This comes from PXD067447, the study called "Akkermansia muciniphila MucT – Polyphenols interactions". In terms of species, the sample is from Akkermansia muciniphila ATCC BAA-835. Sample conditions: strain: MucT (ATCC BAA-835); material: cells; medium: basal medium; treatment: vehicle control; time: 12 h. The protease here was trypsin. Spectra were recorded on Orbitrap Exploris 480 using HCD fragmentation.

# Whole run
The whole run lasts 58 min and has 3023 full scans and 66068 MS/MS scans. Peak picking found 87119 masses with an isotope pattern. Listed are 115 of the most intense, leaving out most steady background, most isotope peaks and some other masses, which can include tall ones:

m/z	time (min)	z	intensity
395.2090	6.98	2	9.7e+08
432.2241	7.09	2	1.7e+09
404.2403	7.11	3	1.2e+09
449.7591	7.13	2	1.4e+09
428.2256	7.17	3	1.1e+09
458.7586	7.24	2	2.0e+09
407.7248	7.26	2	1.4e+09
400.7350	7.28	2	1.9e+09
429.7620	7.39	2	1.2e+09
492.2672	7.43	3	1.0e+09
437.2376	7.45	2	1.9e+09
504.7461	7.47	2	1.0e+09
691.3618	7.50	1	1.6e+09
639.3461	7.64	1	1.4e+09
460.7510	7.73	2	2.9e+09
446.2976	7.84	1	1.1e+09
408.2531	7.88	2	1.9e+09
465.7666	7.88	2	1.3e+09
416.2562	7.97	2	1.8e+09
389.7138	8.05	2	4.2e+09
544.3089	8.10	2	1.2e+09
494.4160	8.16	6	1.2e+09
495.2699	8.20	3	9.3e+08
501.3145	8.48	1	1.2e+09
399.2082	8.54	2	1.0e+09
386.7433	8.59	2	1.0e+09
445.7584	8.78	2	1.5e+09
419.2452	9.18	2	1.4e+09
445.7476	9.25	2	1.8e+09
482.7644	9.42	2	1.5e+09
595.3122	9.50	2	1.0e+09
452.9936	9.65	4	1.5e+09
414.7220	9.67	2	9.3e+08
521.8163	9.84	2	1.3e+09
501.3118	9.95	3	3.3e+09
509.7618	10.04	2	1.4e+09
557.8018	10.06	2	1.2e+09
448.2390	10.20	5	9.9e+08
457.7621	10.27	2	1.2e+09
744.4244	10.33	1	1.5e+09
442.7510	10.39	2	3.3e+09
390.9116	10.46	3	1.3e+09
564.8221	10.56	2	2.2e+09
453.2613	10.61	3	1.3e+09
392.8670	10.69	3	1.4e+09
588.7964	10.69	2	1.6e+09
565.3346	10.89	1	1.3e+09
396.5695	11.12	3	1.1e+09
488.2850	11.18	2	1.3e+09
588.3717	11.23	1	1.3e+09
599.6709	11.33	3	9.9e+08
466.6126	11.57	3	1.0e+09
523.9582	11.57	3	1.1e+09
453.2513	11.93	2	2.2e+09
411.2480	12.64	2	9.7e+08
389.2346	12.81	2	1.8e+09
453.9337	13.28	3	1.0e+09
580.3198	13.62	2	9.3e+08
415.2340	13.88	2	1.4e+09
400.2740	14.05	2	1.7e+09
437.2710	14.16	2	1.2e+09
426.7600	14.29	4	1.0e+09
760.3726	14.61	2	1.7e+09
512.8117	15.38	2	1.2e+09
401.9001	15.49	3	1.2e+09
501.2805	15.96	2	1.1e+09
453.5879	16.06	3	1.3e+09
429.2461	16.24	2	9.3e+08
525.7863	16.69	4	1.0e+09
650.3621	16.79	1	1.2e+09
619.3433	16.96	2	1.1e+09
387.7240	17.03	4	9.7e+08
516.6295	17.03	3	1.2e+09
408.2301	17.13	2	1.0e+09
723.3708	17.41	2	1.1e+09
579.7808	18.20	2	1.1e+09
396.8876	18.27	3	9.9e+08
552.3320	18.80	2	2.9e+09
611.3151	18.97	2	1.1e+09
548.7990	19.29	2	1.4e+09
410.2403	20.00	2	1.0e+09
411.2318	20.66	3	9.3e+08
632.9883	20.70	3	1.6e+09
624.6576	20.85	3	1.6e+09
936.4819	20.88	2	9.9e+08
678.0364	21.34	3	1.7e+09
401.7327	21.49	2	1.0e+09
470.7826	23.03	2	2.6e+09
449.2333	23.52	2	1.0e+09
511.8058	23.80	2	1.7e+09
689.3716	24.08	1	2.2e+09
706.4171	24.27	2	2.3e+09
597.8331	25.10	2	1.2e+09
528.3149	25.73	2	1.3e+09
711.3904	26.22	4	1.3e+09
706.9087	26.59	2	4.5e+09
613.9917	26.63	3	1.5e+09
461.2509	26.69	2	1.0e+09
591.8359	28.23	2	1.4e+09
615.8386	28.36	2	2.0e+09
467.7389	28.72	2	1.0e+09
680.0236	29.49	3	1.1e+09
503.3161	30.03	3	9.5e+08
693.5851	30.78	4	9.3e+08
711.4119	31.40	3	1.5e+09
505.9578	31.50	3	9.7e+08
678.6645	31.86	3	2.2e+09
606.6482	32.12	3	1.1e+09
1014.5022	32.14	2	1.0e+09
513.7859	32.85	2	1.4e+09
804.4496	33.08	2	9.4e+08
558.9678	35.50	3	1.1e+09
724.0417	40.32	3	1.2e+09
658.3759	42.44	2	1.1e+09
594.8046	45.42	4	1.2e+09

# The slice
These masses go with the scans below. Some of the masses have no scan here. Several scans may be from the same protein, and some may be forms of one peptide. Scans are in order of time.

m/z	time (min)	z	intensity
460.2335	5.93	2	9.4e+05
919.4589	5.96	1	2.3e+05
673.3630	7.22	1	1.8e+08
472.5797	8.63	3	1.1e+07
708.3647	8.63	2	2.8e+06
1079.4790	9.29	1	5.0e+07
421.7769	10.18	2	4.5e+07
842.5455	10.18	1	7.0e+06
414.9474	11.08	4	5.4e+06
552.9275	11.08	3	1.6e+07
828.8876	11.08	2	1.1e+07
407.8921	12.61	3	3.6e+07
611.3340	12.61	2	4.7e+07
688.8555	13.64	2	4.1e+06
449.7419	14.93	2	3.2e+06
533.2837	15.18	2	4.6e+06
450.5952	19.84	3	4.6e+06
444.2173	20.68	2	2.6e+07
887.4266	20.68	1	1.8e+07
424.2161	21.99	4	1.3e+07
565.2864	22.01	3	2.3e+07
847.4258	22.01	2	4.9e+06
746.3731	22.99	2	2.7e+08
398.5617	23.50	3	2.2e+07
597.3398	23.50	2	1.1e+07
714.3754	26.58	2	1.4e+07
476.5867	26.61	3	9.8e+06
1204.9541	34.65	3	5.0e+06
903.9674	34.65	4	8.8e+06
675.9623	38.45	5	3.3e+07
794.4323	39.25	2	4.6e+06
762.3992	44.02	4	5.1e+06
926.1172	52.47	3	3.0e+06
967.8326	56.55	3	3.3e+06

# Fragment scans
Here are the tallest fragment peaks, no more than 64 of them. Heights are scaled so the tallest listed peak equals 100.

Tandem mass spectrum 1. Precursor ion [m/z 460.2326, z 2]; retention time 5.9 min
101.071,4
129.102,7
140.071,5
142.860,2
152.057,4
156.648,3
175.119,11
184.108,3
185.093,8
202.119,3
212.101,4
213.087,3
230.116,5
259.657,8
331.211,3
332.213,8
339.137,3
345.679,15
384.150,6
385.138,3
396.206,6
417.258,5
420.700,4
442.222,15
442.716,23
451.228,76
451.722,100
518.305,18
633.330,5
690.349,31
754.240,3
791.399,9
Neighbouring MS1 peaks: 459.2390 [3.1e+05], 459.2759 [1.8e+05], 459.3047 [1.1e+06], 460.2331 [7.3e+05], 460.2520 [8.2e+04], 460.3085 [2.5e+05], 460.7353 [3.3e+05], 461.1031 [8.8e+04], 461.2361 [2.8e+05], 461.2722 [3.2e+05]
Ranking:
  QTGDTNKR - 99%
Fragment annotation:
a1: 101.071
y1: 175.119
a2: 202.119
b2-H2O: 212.101
b2-NH3: 213.087
b2: 230.116
y4 2+: 259.657
y6 2+: 345.679
b4-H2O: 384.150
b4-NH3: 385.138
y7 2+: 396.206
y3: 417.258
prec-H2O 2+: 451.228
prec-NH3 2+: 451.722
y4: 518.305
y5: 633.330
y6: 690.349
y7: 791.399

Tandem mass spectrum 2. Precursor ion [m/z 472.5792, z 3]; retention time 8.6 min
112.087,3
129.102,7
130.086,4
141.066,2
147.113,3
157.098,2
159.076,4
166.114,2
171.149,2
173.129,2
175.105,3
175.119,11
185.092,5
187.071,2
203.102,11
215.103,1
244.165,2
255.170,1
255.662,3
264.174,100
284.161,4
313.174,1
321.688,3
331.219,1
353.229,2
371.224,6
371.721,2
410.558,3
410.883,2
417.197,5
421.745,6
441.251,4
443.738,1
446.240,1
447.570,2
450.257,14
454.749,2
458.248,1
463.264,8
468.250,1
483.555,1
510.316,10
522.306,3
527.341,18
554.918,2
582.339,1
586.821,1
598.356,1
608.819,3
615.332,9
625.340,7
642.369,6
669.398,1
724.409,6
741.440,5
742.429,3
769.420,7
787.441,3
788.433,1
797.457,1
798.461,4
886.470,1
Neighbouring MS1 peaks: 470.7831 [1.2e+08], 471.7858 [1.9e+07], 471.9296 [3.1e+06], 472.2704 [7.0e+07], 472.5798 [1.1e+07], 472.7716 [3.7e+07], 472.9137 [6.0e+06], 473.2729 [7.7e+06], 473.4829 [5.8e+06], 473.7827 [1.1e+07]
Ranking:
  GEGEKQIEVDRR - 90%
Fragment annotation:
imm. R-NH3: 112.087
a2: 159.076
y2 2+: 166.114
y1: 175.119
b2: 187.071
y2: 331.219
y10 3+: 410.558
y3: 446.240
y7 2+: 458.248
y8 2+: 522.306
y9 2+: 586.821
y10 2+: 615.332
y6-H2O: 769.420
y6: 787.441

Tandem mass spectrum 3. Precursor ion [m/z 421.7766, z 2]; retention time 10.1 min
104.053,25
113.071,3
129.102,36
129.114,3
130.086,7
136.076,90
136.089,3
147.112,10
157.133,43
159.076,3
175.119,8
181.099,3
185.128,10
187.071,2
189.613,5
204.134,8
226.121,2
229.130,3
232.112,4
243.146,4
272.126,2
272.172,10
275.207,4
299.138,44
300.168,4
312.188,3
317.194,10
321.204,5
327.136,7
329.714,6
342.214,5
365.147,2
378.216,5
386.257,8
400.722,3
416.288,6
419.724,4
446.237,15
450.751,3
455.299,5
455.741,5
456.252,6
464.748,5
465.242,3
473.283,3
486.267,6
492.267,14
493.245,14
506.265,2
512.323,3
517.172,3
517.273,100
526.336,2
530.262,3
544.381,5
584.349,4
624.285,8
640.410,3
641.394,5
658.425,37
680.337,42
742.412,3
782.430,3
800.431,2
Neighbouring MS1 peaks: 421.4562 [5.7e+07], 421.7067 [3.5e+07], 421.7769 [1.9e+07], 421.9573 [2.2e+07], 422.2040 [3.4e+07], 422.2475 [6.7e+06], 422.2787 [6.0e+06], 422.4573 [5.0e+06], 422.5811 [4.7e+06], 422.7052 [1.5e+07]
Ranking:
  AINKVLGK - 99%
Fragment annotation:
y1-H2O: 129.102
y1-NH3: 130.086
y1: 147.112
a2: 157.133
b2: 185.128
y2: 204.134
y6-NH3 2+: 321.204
y6 2+: 329.714
int. NKV: 342.214
y7 2+: 386.257
y4: 416.288
int. INKV: 455.299
b5: 526.336
y5: 544.381
y6-NH3: 641.394
y6: 658.425
Probably co-isolated: YYAEAAR [z=2] - y1 175.119, y3 317.194, b2 327.136, y4 446.237, y5 517.273, y6 680.337

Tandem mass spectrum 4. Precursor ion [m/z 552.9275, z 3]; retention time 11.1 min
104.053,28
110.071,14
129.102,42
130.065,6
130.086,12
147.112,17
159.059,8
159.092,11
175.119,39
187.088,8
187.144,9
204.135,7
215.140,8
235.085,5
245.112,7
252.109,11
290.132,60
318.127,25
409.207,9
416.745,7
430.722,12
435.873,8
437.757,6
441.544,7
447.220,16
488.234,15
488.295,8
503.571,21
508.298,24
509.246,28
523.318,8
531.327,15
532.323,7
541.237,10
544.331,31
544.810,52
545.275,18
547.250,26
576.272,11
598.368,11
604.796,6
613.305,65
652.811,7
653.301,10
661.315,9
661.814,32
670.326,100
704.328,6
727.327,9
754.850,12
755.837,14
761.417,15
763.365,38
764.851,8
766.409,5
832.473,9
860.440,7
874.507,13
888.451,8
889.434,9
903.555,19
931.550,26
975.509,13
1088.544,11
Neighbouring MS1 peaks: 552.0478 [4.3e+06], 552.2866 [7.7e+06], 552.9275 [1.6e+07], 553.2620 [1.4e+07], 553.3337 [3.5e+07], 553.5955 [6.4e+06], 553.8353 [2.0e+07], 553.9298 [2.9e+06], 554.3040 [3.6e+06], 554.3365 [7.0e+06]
Ranking:
  MWNHLDRQGGGSGGGK - 99%
Fragment annotation:
imm. M: 104.053
imm. H: 110.071
y1-H2O: 129.102
y1-NH3: 130.086
y1: 147.112
imm. W: 159.092
y2: 204.135
int. NH: 252.109
a2: 290.132
b2: 318.127
y13 3+: 409.207
y10 2+: 430.722
y14 3+: 447.220
y11 2+: 488.234
y15 3+: 509.246
prec-NH3 3+: 547.250
y8: 576.272
y13-NH3 2+: 604.796
y13 2+: 613.305
y14-H2O 2+: 661.315
y14-NH3 2+: 661.814
y14 2+: 670.326
y9: 704.328
b14 2+: 727.327
y15-NH3 2+: 754.850
b15 2+: 755.837
y15 2+: 763.365
y10: 860.440
y12: 1088.544

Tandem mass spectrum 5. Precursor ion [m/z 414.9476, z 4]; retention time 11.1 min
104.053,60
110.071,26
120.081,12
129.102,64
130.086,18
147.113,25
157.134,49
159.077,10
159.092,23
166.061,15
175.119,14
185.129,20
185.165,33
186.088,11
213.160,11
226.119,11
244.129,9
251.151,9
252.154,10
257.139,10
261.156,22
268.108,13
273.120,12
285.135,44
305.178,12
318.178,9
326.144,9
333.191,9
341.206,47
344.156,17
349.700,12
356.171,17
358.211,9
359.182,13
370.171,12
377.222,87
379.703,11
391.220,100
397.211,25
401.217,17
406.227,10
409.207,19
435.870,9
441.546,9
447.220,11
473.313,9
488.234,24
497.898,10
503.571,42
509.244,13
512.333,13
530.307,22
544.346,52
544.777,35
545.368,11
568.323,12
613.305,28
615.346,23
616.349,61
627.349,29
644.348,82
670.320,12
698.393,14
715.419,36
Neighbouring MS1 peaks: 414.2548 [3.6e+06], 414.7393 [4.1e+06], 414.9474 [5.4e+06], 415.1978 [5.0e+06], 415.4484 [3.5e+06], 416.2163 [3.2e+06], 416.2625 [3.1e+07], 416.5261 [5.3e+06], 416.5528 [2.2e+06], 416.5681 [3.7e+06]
The same neutral mass as scan 4, at another charge and at about the same time. Shared peaks include that scan's y1, y11 2+, y13 2+, y13 3+, y14 2+, y14 3+ and y15 3+.
Ranking:
  MWNHLDRQGGGSGGGK - 99%
Fragment annotation:
imm. M: 104.053
imm. H: 110.071
y1-H2O: 129.102
y1-NH3: 130.086
y1: 147.113
imm. W: 159.092
y3-NH3: 244.129
y3: 261.156
y4: 318.178
y9-NH3 2+: 344.156
y13 3+: 409.207
y14 3+: 447.220
y11 2+: 488.234
y15 3+: 509.244
y12 2+: 544.777
y13 2+: 613.305
y14 2+: 670.320

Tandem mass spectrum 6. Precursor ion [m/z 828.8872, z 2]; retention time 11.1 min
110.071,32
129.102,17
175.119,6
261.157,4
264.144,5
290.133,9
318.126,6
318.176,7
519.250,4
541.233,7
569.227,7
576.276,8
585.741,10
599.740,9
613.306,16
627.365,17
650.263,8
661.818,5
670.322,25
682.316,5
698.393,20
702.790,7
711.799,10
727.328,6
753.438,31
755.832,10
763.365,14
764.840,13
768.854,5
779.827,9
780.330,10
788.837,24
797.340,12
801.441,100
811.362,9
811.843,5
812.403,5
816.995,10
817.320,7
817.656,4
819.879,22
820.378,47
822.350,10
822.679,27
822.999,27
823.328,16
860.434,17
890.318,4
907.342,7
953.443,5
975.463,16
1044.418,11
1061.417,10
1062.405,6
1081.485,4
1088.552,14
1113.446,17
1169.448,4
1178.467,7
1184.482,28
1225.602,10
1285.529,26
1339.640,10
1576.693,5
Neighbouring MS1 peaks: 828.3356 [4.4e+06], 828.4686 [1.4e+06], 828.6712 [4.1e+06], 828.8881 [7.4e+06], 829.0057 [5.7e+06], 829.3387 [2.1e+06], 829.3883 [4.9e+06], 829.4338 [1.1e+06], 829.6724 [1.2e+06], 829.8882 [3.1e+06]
Same neutral mass as scan 4, in a different charge state and at about the same time. Recurring here: that scan's b14 2+, b15 2+, y8, y10, y12, y13 2+, y14 2+ and y15 2+.
Ranking:
  MWNHLDRQGGGSGGGK - 99%
Fragment annotation:
imm. H: 110.071
y1-H2O: 129.102
y3: 261.157
a2: 290.133
b2: 318.126
y4: 318.176
y7: 519.250
a4: 541.233
b4: 569.227
y8: 576.276
y13 2+: 613.306
y14-NH3 2+: 661.818
y14 2+: 670.322
b5: 682.316
b14 2+: 727.328
b15 2+: 755.832
y15 2+: 763.365
b6: 797.340
prec-H2O 2+: 819.879
prec-NH3 2+: 820.378
y10: 860.434
b7: 953.443
y11: 975.463
b8: 1081.485
y12: 1088.552
y13: 1225.602
y14: 1339.640

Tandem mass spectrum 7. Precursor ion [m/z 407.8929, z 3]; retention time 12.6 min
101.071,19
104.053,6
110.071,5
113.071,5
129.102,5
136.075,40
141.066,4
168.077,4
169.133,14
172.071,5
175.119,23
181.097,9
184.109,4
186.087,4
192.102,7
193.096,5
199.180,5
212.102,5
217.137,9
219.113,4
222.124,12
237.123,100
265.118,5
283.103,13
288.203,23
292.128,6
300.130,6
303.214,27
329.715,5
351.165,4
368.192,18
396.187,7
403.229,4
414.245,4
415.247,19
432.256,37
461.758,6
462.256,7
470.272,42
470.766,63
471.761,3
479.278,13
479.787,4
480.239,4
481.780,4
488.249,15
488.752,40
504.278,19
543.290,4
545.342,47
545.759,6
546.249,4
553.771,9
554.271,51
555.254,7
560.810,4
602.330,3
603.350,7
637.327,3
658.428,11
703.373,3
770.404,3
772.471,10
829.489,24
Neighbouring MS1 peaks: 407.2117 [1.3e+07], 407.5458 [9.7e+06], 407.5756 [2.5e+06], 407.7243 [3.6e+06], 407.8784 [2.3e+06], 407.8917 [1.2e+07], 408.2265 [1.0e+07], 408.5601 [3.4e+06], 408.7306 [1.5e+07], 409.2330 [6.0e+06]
Ranking:
  TYQGNIIEKR - 99%
Fragment annotation:
imm. Q: 101.071
imm. Y: 136.075
int. GN: 172.071
y1: 175.119
int. QG: 186.087
a2: 237.123
b2: 265.118
int. YQ: 292.128
int. QGN: 300.130
y2: 303.214
y5 2+: 329.715
y3-H2O: 414.245
y7 2+: 415.247
y3: 432.256
y8-H2O 2+: 470.272
y8-NH3 2+: 470.766
y8 2+: 479.278
y4: 545.342
y9 2+: 560.810
y5: 658.428
y6: 772.471
y7: 829.489

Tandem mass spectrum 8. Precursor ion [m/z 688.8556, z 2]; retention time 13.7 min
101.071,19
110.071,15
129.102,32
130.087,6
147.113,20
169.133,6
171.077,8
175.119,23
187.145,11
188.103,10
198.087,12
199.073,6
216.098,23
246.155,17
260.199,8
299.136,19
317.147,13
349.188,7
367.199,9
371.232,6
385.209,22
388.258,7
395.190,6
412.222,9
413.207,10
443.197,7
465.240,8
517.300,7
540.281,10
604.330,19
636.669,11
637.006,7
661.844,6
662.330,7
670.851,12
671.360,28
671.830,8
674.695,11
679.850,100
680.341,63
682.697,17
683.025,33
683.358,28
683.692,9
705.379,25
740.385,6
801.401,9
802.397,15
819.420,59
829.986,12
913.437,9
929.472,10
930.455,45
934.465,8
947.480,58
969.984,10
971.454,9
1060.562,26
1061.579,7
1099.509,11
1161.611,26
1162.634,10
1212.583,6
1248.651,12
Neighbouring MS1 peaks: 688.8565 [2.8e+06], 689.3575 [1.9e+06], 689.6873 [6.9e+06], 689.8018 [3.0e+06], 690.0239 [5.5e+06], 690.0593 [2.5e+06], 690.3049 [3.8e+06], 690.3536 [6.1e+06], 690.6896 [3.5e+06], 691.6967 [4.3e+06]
Ranking:
  QSTIQNTSEQLK - 99%
Fragment annotation:
a1: 101.071
y1-H2O: 129.102
y1-NH3: 130.087
y1: 147.113
a2: 188.103
b2-H2O: 198.087
b2-NH3: 199.073
b2: 216.098
y2: 260.199
b3-H2O: 299.136
b3: 317.147
y3-NH3: 371.232
y3: 388.258
b4-H2O: 412.222
b4-NH3: 413.207
y8-H2O 2+: 465.240
y4: 517.300
b5-H2O: 540.281
y5: 604.330
prec-H2O 2+: 679.850
prec-NH3 2+: 680.341
y6: 705.379
y7-H2O: 801.401
y7-NH3: 802.397
y7: 819.420
y8-H2O: 929.472
y8-NH3: 930.455
y8: 947.480
b9-H2O: 971.454
y9: 1060.562
b10-H2O: 1099.509
y10: 1161.611
b11-H2O: 1212.583
y11: 1248.651

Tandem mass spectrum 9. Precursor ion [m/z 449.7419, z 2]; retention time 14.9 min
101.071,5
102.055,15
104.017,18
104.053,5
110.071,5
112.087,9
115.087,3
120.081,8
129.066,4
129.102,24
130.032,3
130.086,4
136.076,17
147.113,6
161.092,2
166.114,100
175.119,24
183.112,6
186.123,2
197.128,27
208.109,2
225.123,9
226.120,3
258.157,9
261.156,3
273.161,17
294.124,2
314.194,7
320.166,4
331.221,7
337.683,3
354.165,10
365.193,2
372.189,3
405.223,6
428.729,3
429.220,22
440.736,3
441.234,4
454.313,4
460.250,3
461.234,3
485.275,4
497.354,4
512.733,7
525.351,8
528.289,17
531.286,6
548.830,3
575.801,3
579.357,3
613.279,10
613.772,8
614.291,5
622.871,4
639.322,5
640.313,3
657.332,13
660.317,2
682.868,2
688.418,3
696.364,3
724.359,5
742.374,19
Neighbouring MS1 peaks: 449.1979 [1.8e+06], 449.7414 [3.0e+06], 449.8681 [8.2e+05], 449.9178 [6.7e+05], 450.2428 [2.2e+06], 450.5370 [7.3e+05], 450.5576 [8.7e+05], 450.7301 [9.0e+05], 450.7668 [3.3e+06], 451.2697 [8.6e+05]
Ranking:
  [Gln->pyro-Glu]-QIEVDRR - 95%
Fragment annotation:
imm. Q: 101.071
imm. E: 102.055
imm. R-NH3: 112.087
y1: 175.119
a2: 197.128
b2: 225.123
y4 2+: 273.161
y2-NH3: 314.194
y2: 331.221
y5 2+: 337.683
b3: 354.165
y3-NH3: 429.220
prec-H2O 2+: 440.736
y4-NH3: 528.289
y5-NH3: 657.332
a6: 696.364
b6: 724.359

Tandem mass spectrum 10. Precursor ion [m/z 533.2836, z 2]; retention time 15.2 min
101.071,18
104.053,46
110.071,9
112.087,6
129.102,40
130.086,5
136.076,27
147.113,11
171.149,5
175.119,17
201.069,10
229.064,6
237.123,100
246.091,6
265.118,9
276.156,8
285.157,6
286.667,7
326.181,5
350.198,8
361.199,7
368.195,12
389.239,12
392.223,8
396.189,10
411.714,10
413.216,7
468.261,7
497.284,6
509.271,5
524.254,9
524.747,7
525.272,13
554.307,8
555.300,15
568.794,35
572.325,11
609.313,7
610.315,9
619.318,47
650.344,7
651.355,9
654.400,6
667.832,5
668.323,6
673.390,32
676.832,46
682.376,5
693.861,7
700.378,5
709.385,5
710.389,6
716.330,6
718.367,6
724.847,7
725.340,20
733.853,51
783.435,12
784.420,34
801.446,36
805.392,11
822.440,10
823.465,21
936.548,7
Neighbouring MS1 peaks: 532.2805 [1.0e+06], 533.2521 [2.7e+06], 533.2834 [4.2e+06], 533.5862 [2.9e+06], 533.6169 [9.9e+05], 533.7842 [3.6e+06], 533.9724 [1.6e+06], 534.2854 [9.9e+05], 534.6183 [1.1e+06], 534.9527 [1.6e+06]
Against scan 7, the neutral mass is about 156.10 Da lighter. Recurring here: that scan's b2. Shifted by that mass: that scan's y2 to 147.113 (y1 here), y3 to 276.156 (y2 here), y4 to 389.239 (y3 here), y7 to 673.390 (y6 here).
Ranking:
  TYQGNIIEK - 99%
Fragment annotation:
imm. Q: 101.071
y1-H2O: 129.102
y1-NH3: 130.086
imm. Y: 136.076
y1: 147.113
a2: 237.123
b2: 265.118
y2: 276.156
int. GNI: 285.157
y3: 389.239
y7-H2O 2+: 392.223
int. QGNI: 413.216
y6: 673.390
y7-H2O: 783.435
y7-NH3: 784.420
y7: 801.446

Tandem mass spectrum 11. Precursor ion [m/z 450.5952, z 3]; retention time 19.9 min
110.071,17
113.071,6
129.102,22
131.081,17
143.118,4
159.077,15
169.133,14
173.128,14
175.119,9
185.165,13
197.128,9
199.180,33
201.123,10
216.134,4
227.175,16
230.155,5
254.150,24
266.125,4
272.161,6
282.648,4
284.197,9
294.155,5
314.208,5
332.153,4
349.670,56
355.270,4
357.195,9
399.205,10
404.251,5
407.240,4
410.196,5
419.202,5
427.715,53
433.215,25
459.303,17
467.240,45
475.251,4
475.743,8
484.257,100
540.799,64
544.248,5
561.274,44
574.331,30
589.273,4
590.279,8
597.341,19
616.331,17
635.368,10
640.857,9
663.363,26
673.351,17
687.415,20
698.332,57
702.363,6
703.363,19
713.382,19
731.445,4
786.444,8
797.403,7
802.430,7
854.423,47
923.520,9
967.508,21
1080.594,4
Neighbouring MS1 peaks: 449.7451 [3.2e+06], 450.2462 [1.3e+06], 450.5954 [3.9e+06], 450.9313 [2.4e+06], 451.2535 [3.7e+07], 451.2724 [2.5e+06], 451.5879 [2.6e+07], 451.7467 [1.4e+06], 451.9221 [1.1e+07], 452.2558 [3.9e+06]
Ranking:
  RFYPVIDGKVR - 99%
Fragment annotation:
y1: 175.119
y4 2+: 230.155
b4 2+: 282.648
y4: 459.303
b3: 467.240
y5: 574.331
y10 2+: 597.341
a5: 635.368
b5: 663.363
y6: 687.415
Probably co-isolated: ASLLLGVHQGNSR [z=3] - b2 159.077, b3 272.161, y4 433.215, y5 561.274, y6 698.332, y7 797.403, y8 854.423, y9 967.508, y10 1080.594

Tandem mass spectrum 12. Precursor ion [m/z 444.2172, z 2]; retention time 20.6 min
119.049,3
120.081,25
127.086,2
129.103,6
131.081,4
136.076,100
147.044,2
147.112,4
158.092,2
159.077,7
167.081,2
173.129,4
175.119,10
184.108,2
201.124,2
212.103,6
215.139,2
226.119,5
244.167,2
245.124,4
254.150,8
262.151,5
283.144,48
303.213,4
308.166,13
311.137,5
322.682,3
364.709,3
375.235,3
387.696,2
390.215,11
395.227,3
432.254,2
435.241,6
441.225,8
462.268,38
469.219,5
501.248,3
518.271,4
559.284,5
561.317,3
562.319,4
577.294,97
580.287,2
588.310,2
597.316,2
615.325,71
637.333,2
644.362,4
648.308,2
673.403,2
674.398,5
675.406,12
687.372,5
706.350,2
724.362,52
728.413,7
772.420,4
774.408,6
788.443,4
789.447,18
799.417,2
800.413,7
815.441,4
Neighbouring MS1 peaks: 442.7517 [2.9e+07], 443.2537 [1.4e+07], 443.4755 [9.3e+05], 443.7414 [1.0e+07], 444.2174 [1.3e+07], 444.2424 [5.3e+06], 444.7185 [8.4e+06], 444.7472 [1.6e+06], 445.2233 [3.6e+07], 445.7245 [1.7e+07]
Ranking:
  YFDSLSR - 99%
Fragment annotation:
imm. F: 120.081
imm. Y: 136.076
y1-NH3: 158.092
int. SL-CO: 173.129
y1: 175.119
int. SL: 201.124
y2-NH3: 245.124
y2: 262.151
a2: 283.144
b2: 311.137
y3: 375.235
y4: 462.268
y5-H2O: 559.284
y5: 577.294
y6-H2O: 706.350
y6: 724.362
Probably co-isolated: ASIPQGWK [z=2] - y1 147.112, b2 159.077, y3 390.215, y4 518.271, y5 615.325, y6 728.413, y7 815.441

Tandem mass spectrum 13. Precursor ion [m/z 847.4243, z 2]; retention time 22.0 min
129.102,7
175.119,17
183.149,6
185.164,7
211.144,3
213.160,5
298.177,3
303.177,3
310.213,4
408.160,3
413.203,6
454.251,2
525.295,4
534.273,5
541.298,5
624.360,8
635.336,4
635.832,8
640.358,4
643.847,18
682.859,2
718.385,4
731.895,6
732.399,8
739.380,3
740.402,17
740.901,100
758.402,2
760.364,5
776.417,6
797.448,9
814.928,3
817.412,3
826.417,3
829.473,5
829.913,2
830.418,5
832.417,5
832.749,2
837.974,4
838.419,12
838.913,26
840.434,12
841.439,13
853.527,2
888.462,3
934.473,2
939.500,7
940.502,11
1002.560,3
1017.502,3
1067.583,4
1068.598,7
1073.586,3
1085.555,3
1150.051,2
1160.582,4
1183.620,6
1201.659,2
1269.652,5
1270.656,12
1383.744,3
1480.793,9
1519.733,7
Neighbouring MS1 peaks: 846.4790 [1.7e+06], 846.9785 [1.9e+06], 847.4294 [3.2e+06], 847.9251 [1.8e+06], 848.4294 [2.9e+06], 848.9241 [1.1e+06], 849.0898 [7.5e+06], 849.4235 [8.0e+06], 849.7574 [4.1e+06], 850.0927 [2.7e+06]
Ranking:
  MFEIREKPEMVER - 99%
Fragment annotation:
y1: 175.119
b3: 408.160
y4: 534.273
y10-NH3 2+: 635.336
y10 2+: 643.847
y6: 760.364
prec-H2O 2+: 838.419
prec-NH3 2+: 838.913
y7: 888.462
b7: 934.473
y8: 1017.502
b9: 1160.582
y10-NH3: 1269.652
b12: 1519.733
Probably co-isolated: VLPISDKVTDVAAAHR [z=2] - b2 213.160, b3 310.213, y4 454.251, y6 624.360, y7 739.380, y8 840.434, y9 939.500, b10 1068.598

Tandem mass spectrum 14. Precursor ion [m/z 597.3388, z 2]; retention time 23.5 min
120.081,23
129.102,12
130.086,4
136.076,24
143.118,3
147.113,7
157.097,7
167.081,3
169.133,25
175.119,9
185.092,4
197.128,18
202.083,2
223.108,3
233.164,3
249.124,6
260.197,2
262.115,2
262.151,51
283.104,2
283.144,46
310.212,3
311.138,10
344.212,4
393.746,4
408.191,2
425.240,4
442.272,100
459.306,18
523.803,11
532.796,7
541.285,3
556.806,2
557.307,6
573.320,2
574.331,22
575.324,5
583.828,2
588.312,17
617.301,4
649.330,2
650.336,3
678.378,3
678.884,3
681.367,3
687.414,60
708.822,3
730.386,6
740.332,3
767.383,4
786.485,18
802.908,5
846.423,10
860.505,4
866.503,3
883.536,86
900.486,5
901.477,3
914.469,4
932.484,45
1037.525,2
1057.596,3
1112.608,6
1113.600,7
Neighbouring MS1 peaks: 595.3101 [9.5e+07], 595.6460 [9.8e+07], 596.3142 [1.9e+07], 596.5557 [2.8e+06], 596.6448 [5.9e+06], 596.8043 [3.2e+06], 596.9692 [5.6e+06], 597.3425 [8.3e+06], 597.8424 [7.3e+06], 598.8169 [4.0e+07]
Compared with scan 11, the neutral mass is about 156.10 Da lighter. The peaks in common include that scan's y1, y4, y5 and y6. Shifted by that mass: that scan's b3 to 311.138 (b2 here).
Ranking:
  FYPVIDGKVR - 99%
Fragment annotation:
imm. F: 120.081
imm. Y: 136.076
int. PV-CO: 169.133
y1: 175.119
int. PV: 197.128
a2: 283.144
int. PVI: 310.212
b2: 311.138
y6 2+: 344.212
y7 2+: 393.746
b3: 408.191
int. PVID: 425.240
y8 2+: 442.272
y4: 459.306
y9 2+: 523.803
y5-NH3: 557.307
y5: 574.331
y6: 687.414
y7: 786.485
y8-NH3: 866.503
y8: 883.536

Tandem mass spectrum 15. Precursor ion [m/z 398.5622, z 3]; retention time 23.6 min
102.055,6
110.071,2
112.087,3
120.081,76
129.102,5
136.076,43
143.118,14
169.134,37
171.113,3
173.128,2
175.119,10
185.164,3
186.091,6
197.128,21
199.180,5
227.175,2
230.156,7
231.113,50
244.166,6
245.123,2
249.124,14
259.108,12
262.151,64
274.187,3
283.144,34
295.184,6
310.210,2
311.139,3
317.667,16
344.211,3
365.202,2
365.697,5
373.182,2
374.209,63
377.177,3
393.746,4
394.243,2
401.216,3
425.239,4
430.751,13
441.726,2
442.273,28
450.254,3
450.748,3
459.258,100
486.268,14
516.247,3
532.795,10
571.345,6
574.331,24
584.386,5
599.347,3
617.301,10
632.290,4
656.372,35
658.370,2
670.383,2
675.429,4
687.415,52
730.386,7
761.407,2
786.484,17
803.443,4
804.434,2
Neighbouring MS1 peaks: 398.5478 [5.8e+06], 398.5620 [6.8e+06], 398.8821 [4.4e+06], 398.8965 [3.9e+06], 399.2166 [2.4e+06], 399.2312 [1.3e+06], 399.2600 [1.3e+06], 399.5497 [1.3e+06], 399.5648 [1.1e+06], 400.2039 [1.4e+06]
The same neutral mass as scan 14, in a different charge state and at about the same time. Shared peaks include that scan's b2, y1, y5, y6, y6 2+, y7, y7 2+ and y8 2+.
Ranking:
  FYPVIDGKVR - 99%
Fragment annotation:
imm. R-NH3: 112.087
imm. F: 120.081
imm. Y: 136.076
y1: 175.119
y4 2+: 230.156
y2: 274.187
a2: 283.144
y8 3+: 295.184
b2: 311.139
y6 2+: 344.211
y7 2+: 393.746
int. PVID: 425.239
y8 2+: 442.273
y5: 574.331
y6-NH3: 670.383
y6: 687.415
y7: 786.484

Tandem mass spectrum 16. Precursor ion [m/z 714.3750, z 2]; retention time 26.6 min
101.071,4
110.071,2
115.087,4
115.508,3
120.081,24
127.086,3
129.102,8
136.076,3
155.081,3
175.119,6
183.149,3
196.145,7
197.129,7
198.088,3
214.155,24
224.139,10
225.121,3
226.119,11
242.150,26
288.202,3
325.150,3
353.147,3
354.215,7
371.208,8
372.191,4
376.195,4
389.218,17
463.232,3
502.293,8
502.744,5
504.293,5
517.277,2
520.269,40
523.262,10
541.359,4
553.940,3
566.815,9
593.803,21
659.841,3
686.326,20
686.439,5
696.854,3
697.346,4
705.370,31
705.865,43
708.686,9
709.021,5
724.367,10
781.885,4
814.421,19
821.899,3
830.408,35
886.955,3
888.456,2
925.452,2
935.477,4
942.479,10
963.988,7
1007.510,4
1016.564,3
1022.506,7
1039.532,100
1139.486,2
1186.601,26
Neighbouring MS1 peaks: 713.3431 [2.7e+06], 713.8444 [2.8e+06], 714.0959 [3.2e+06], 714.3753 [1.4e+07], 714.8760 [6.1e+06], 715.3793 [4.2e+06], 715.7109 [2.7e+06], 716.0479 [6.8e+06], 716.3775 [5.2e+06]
Ranking:
  QLFPQKYFSNR - 99%
Fragment annotation:
a1: 101.071
imm. F: 120.081
imm. Y: 136.076
y1: 175.119
a2: 214.155
b2-H2O: 224.139
b2-NH3: 225.121
int. PQ: 226.119
b2: 242.150
int. PQK: 354.215
b3-H2O: 371.208
b3-NH3: 372.191
y3: 376.195
b3: 389.218
y7-NH3 2+: 463.232
int. PQKY: 517.277
y8 2+: 520.269
y4: 523.262
y9 2+: 593.803
y5: 686.326
prec-H2O 2+: 705.370
prec-NH3 2+: 705.865
y6: 814.421
b7-NH3: 888.456
y7-NH3: 925.452
y7: 942.479
y8-NH3: 1022.506
y8: 1039.532
y9: 1186.601

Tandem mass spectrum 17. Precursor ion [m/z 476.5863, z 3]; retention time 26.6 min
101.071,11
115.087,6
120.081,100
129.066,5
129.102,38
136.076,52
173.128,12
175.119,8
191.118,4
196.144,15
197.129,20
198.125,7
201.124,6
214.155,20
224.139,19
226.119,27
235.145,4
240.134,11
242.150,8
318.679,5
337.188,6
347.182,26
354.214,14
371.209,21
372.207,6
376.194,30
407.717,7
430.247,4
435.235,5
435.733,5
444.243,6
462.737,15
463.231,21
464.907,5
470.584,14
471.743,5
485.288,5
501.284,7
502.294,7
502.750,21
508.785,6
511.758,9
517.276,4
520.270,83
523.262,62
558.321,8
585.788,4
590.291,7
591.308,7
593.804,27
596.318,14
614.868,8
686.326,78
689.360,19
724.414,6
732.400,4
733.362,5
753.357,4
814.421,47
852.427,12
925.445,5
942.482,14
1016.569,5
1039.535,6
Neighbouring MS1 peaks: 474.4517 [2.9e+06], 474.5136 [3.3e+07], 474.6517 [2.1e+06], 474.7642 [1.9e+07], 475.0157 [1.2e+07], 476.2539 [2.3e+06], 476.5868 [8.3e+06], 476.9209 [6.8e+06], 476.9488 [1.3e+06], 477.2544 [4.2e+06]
The same neutral mass as scan 16, at another charge and at about the same time. Recurring here: that scan's y3, y4, y5, y6, y7, y8, y8 2+ and y9 2+.
Ranking:
  QLFPQKYFSNR - 99%
Fragment annotation:
a1: 101.071
imm. F: 120.081
imm. Y: 136.076
y1: 175.119
int. PQ-CO: 198.125
a2: 214.155
b2-H2O: 224.139
int. PQ: 226.119
b2: 242.150
y8 3+: 347.182
int. PQK: 354.214
b3-H2O: 371.209
y3: 376.194
y6 2+: 407.717
b7-H2O 2+: 444.243
y7-H2O 2+: 462.737
y7-NH3 2+: 463.231
prec-H2O 3+: 470.584
y7 2+: 471.743
int. FPQK: 501.284
y8-NH3 2+: 511.758
int. PQKY: 517.276
y8 2+: 520.270
y4: 523.262
y9 2+: 593.804
b5-H2O: 596.318
y5: 686.326
b6-H2O: 724.414
y6: 814.421
y7-NH3: 925.445
y7: 942.482
y8: 1039.535

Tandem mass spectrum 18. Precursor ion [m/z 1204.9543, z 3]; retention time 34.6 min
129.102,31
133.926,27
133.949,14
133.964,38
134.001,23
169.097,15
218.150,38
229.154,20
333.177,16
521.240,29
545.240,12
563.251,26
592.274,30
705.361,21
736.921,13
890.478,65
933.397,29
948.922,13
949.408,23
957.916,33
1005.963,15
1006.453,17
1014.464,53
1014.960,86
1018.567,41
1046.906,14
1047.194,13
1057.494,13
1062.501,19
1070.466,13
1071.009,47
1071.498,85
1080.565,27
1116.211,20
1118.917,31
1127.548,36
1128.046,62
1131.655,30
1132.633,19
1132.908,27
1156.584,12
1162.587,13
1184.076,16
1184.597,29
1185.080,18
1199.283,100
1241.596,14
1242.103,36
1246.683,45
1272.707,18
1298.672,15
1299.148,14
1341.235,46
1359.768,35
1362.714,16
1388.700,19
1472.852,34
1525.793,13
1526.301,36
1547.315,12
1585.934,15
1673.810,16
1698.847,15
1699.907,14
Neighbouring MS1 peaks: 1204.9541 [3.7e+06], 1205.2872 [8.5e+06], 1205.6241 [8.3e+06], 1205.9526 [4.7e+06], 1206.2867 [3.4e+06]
Ranking:
  MKDTSPSADHSTANQGNTALILIDLKGKLAGMDAK - 90%
Fragment annotation:
y1-H2O: 129.102
y2: 218.150
y3: 333.177
y5: 521.240
b5-H2O: 545.240
b5: 563.251
y6: 592.274
y7: 705.361
y9: 890.478
b9: 933.397
b19-NH3 2+: 949.408
b19 2+: 957.916
b20 2+: 1014.464
b20 2+ 13C: 1014.960
y10: 1018.567
b10: 1070.466
b21 2+: 1071.009
b22 2+: 1127.548
b22 2+ 13C: 1128.046
y11: 1131.655
b23 2+: 1184.076
prec-NH3 3+: 1199.283
b24 2+: 1241.596
b24 2+ 13C: 1242.103
y12: 1246.683
y13: 1359.768
y14: 1472.852
y30 2+: 1525.793
y30 2+ 13C: 1526.301
y15: 1585.934

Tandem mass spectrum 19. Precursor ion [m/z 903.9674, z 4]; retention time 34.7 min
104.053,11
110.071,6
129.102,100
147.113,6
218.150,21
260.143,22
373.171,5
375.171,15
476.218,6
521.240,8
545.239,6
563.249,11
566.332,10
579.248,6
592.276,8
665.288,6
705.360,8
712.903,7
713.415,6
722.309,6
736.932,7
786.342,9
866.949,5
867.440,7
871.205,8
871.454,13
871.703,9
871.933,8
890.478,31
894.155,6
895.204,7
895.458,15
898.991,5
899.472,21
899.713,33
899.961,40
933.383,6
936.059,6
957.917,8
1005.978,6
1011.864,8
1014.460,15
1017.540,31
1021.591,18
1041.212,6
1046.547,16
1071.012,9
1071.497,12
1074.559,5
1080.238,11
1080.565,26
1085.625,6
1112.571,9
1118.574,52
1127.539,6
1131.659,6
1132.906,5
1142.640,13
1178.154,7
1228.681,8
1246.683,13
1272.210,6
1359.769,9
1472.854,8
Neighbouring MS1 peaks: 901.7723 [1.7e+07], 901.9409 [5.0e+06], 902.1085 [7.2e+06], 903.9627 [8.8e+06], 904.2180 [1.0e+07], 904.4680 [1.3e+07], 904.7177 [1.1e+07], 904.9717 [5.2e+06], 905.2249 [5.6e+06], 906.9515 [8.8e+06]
Same neutral mass as scan 18, in a different charge state and at about the same time. The peaks in common include scan 18's y5, y6, y7, y9, y11, y12, y13 and y14.
Ranking:
  MKDTSPSADHSTANQGNTALILIDLKGKLAGMDAK - 99%
Fragment annotation:
imm. M: 104.053
imm. H: 110.071
y1-H2O: 129.102
y1: 147.113
y2: 218.150
b2: 260.143
int. TSPS: 373.171
b3: 375.171
b4: 476.218
y5: 521.240
b5-H2O: 545.239
b5: 563.249
y11 2+: 566.332
b11 2+: 579.248
y6: 592.276
b13 2+: 665.288
y7: 705.360
b14 2+: 722.309
y14 2+: 736.932
b15 2+: 786.342
y34 4+: 871.205
y34 4+ 13C: 871.454
y34 4+ 13C2: 871.703
y9: 890.478
y26 3+: 894.155
prec-H2O 4+: 899.472
prec-NH3 4+: 899.713
prec-NH3 4+ 13C: 899.961
y18 2+: 936.059
b19 2+: 957.917
b20 2+: 1014.460
y30 3+: 1017.540
y20 2+: 1021.591
y31 3+: 1046.547
b21 2+: 1071.012
y32 3+: 1080.238
y32 3+ 13C: 1080.565
y21 2+: 1085.625
y33 3+: 1118.574
b22 2+: 1127.539
y11: 1131.659
y22 2+: 1142.640
y23 2+: 1178.154
y24 2+: 1228.681
y12: 1246.683
y25 2+: 1272.210
y13: 1359.769
y14: 1472.854

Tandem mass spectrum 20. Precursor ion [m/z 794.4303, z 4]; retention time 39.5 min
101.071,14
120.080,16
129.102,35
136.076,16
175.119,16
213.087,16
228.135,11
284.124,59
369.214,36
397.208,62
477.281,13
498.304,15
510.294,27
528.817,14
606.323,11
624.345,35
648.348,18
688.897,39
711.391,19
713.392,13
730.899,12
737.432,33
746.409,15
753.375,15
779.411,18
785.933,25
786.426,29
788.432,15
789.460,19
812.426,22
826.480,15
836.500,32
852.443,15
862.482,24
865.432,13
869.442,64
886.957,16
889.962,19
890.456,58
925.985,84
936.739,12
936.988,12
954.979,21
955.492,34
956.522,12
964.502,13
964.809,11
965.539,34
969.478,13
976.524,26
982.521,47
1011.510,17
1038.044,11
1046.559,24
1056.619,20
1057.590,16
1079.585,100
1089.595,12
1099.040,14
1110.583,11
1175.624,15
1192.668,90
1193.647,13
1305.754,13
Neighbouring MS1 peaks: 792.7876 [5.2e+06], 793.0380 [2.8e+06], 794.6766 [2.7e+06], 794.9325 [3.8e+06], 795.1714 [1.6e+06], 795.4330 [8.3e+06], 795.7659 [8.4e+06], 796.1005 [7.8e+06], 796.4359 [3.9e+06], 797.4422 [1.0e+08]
Ranking:
  KQTIQNIEQQIINSDTEFTKIELERR - 90%
Fragment annotation:
imm. Q: 101.071
b2-H2O 2+: 120.080
y1: 175.119
b10 2+: 606.323
y11 2+: 711.391
b6: 713.392
y13 2+: 812.426
b7: 826.480
y14 2+: 869.442
y15 2+: 925.985
y16 2+: 982.521
y17-NH3 2+: 1038.044
y17 2+: 1046.559
y18 2+: 1110.583

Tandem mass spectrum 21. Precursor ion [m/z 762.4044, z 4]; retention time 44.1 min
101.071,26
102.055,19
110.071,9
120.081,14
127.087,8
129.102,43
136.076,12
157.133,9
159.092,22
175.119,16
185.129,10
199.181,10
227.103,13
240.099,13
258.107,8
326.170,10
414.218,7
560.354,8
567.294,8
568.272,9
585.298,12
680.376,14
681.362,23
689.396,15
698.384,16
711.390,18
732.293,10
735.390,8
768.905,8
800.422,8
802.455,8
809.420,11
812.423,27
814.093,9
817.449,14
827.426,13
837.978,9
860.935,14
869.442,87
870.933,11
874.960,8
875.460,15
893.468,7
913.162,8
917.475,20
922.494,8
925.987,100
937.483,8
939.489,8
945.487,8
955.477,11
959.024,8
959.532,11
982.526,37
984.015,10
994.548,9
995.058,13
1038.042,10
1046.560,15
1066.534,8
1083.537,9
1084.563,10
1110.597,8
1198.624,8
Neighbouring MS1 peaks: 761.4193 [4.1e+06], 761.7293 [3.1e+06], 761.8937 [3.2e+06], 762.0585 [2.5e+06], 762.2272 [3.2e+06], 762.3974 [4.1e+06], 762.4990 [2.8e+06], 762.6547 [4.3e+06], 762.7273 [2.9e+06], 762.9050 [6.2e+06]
Against scan 20, the neutral mass is about 128.10 Da lighter. The peaks in common include scan 20's y1, y11 2+, y13 2+, y14 2+, y15 2+, y16 2+, y17 2+ and y18 2+. Moved by the same mass: that scan's b6 to 585.298 (b5 here), b7 to 698.384 (b6 here).
Ranking:
  QTIQNIEQQIINSDTEFTKIELERR - 90%
Fragment annotation:
a1: 101.071
imm. E: 102.055
imm. F: 120.081
y1: 175.119
int. EQ-H2O: 240.099
int. EQ: 258.107
b3-NH3: 326.170
b5-H2O: 567.294
b5-NH3: 568.272
b5: 585.298
b6-H2O: 680.376
b6-NH3: 681.362
b6: 698.384
y11 2+: 711.390
y12 2+: 768.905
b7-H2O: 809.420
y13 2+: 812.423
b7: 827.426
y14-NH3 2+: 860.935
y14 2+: 869.442
y15-NH3 2+: 917.475
y15 2+: 925.987
b8-H2O: 937.483
b8: 955.477
y16 2+: 982.526
y17-NH3 2+: 1038.042
y17 2+: 1046.560
b9-NH3: 1066.534
b9: 1083.537
y18 2+: 1110.597

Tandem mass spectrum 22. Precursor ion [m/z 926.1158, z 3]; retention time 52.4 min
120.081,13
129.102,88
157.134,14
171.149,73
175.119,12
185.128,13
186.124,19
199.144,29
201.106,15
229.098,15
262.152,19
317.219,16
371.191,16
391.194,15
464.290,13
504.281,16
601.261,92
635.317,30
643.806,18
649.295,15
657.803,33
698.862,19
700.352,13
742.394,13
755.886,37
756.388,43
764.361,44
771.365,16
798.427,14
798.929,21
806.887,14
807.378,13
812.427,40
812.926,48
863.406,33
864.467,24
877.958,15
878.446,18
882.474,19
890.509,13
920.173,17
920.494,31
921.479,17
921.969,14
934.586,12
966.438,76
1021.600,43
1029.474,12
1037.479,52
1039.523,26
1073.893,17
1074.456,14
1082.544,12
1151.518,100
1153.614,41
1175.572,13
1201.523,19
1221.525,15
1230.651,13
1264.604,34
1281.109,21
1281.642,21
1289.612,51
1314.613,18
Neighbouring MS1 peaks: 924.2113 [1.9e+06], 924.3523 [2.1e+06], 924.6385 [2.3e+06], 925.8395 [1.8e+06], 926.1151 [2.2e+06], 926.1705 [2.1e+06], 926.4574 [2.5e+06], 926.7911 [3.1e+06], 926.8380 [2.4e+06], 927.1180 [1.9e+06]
Ranking:
  VVPMSVKEGNGEGDLLNACVEMLESR - 90%
Fragment annotation:
a2: 171.149
y1: 175.119
b2: 199.144
y2: 262.152
y3: 391.194
y4: 504.281
y5: 635.317
y6: 764.361
y8: 966.438
y9: 1037.479
y10: 1151.518
y11: 1264.604
y24 2+: 1289.612

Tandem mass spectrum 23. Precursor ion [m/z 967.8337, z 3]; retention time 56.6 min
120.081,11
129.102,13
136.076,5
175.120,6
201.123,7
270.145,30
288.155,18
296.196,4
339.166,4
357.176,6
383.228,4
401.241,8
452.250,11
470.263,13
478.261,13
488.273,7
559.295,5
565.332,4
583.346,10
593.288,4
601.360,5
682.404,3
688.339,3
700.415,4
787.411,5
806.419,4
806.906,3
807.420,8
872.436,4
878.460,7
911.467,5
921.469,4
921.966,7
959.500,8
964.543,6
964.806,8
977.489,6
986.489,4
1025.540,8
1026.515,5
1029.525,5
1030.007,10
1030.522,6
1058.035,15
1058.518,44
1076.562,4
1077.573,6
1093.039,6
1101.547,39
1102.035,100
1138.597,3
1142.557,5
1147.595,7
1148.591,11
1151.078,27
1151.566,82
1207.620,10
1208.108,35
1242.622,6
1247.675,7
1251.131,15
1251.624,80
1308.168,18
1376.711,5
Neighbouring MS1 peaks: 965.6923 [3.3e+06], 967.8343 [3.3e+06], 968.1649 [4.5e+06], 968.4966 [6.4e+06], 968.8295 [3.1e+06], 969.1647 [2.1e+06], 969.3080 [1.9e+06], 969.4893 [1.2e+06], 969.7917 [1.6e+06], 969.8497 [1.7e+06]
Ranking:
  SSLLSLVSGSEVMARDMLFATLDTTTR - 99%
Fragment annotation:
imm. F: 120.081
y1: 175.120
int. SL: 201.123
b3-H2O: 270.145
b3: 288.155
b4-H2O: 383.228
b4: 401.241
b5-H2O: 470.263
y4: 478.261
b5: 488.273
b6-H2O: 583.346
y5: 593.288
b6: 601.360
b7-H2O: 682.404
b7: 700.415
y14 2+: 806.419
y7: 807.420
y8: 878.460
y16 2+: 921.469
y16 2+ 13C: 921.966
y17-NH3 2+: 977.489
y9: 1025.540
y19 2+: 1058.035
y20 2+: 1101.547
y10: 1138.597
y21-NH3 2+: 1142.557
y21 2+: 1151.078
y22 2+: 1207.620
y23-NH3 2+: 1242.622
y23 2+: 1251.131
y11-H2O: 1251.624

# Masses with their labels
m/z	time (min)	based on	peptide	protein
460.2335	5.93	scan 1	QTGDTNKR	Rad50/SbcC-type AAA domain-containing protein (B2UMW2)
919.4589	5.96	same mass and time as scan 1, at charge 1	QTGDTNKR	Rad50/SbcC-type AAA domain-containing protein (B2UMW2)
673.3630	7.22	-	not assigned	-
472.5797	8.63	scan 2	GEGEKQIEVDRR	hflX
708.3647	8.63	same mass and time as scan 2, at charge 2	GEGEKQIEVDRR	hflX
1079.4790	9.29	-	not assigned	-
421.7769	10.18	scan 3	AINKVLGK	Rad50/SbcC-type AAA domain-containing protein (B2UMW2)
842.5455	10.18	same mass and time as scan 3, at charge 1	AINKVLGK	Rad50/SbcC-type AAA domain-containing protein (B2UMW2)
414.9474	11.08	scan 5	MWNHLDRQGGGSGGGK	hflX
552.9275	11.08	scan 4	MWNHLDRQGGGSGGGK	hflX
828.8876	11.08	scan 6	MWNHLDRQGGGSGGGK	hflX
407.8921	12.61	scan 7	TYQGNIIEKR	Rad50/SbcC-type AAA domain-containing protein (B2UMW2)
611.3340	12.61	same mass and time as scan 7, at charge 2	TYQGNIIEKR	Rad50/SbcC-type AAA domain-containing protein (B2UMW2)
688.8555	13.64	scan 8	QSTIQNTSEQLK	Rad50/SbcC-type AAA domain-containing protein (B2UMW2)
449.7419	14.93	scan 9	[Gln->pyro-Glu]-QIEVDRR	hflX
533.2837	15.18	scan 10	TYQGNIIEK	Rad50/SbcC-type AAA domain-containing protein (B2UMW2)
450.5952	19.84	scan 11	RFYPVIDGKVR	Rad50/SbcC-type AAA domain-containing protein (B2UMW2)
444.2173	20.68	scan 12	YFDSLSR	Rad50/SbcC-type AAA domain-containing protein (B2UMW2)
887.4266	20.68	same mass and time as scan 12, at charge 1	YFDSLSR	Rad50/SbcC-type AAA domain-containing protein (B2UMW2)
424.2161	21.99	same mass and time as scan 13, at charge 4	MFEIREKPEMVER	hflX
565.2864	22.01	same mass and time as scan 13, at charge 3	MFEIREKPEMVER	hflX
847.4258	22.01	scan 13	MFEIREKPEMVER	hflX
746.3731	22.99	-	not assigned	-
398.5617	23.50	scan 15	FYPVIDGKVR	Rad50/SbcC-type AAA domain-containing protein (B2UMW2)
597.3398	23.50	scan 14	FYPVIDGKVR	Rad50/SbcC-type AAA domain-containing protein (B2UMW2)
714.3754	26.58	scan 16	QLFPQKYFSNR	Rad50/SbcC-type AAA domain-containing protein (B2UMW2)
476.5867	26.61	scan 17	QLFPQKYFSNR	Rad50/SbcC-type AAA domain-containing protein (B2UMW2)
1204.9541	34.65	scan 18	MKDTSPSADHSTANQGNTALILIDLKGKLAGMDAK	Rad50/SbcC-type AAA domain-containing protein (B2UMW2)
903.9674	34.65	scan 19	MKDTSPSADHSTANQGNTALILIDLKGKLAGMDAK	Rad50/SbcC-type AAA domain-containing protein (B2UMW2)
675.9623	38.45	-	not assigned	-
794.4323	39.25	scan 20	KQTIQNIEQQIINSDTEFTKIELERR	Rad50/SbcC-type AAA domain-containing protein (B2UMW2)
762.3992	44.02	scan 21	QTIQNIEQQIINSDTEFTKIELERR	Rad50/SbcC-type AAA domain-containing protein (B2UMW2)
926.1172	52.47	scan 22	VVPMSVKEGNGEGDLLNACVEMLESR	hflX
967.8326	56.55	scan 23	SSLLSLVSGSEVMARDMLFATLDTTTR	hflX

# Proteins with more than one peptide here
- Scans 1, 3, 7, 8, 10, 11, 12, 14, 15, 16, 17, 18, 19, 20 and 21: 12 peptides of Rad50/SbcC-type AAA domain-containing protein (Amuc_0328, B2UMW2). These scans cover residues 70-90, 231-237, 245-287, 415-440, 532-549 and 647-658 of its 671 residues.
- Scans 2, 4, 5, 6, 9, 13, 22 and 23: 6 peptides of GTPase HflX (hflX, B2UPE7). These scans cover residues 1-13, 145-160, 168-179, 225-251 and 356-381 of its 437 residues.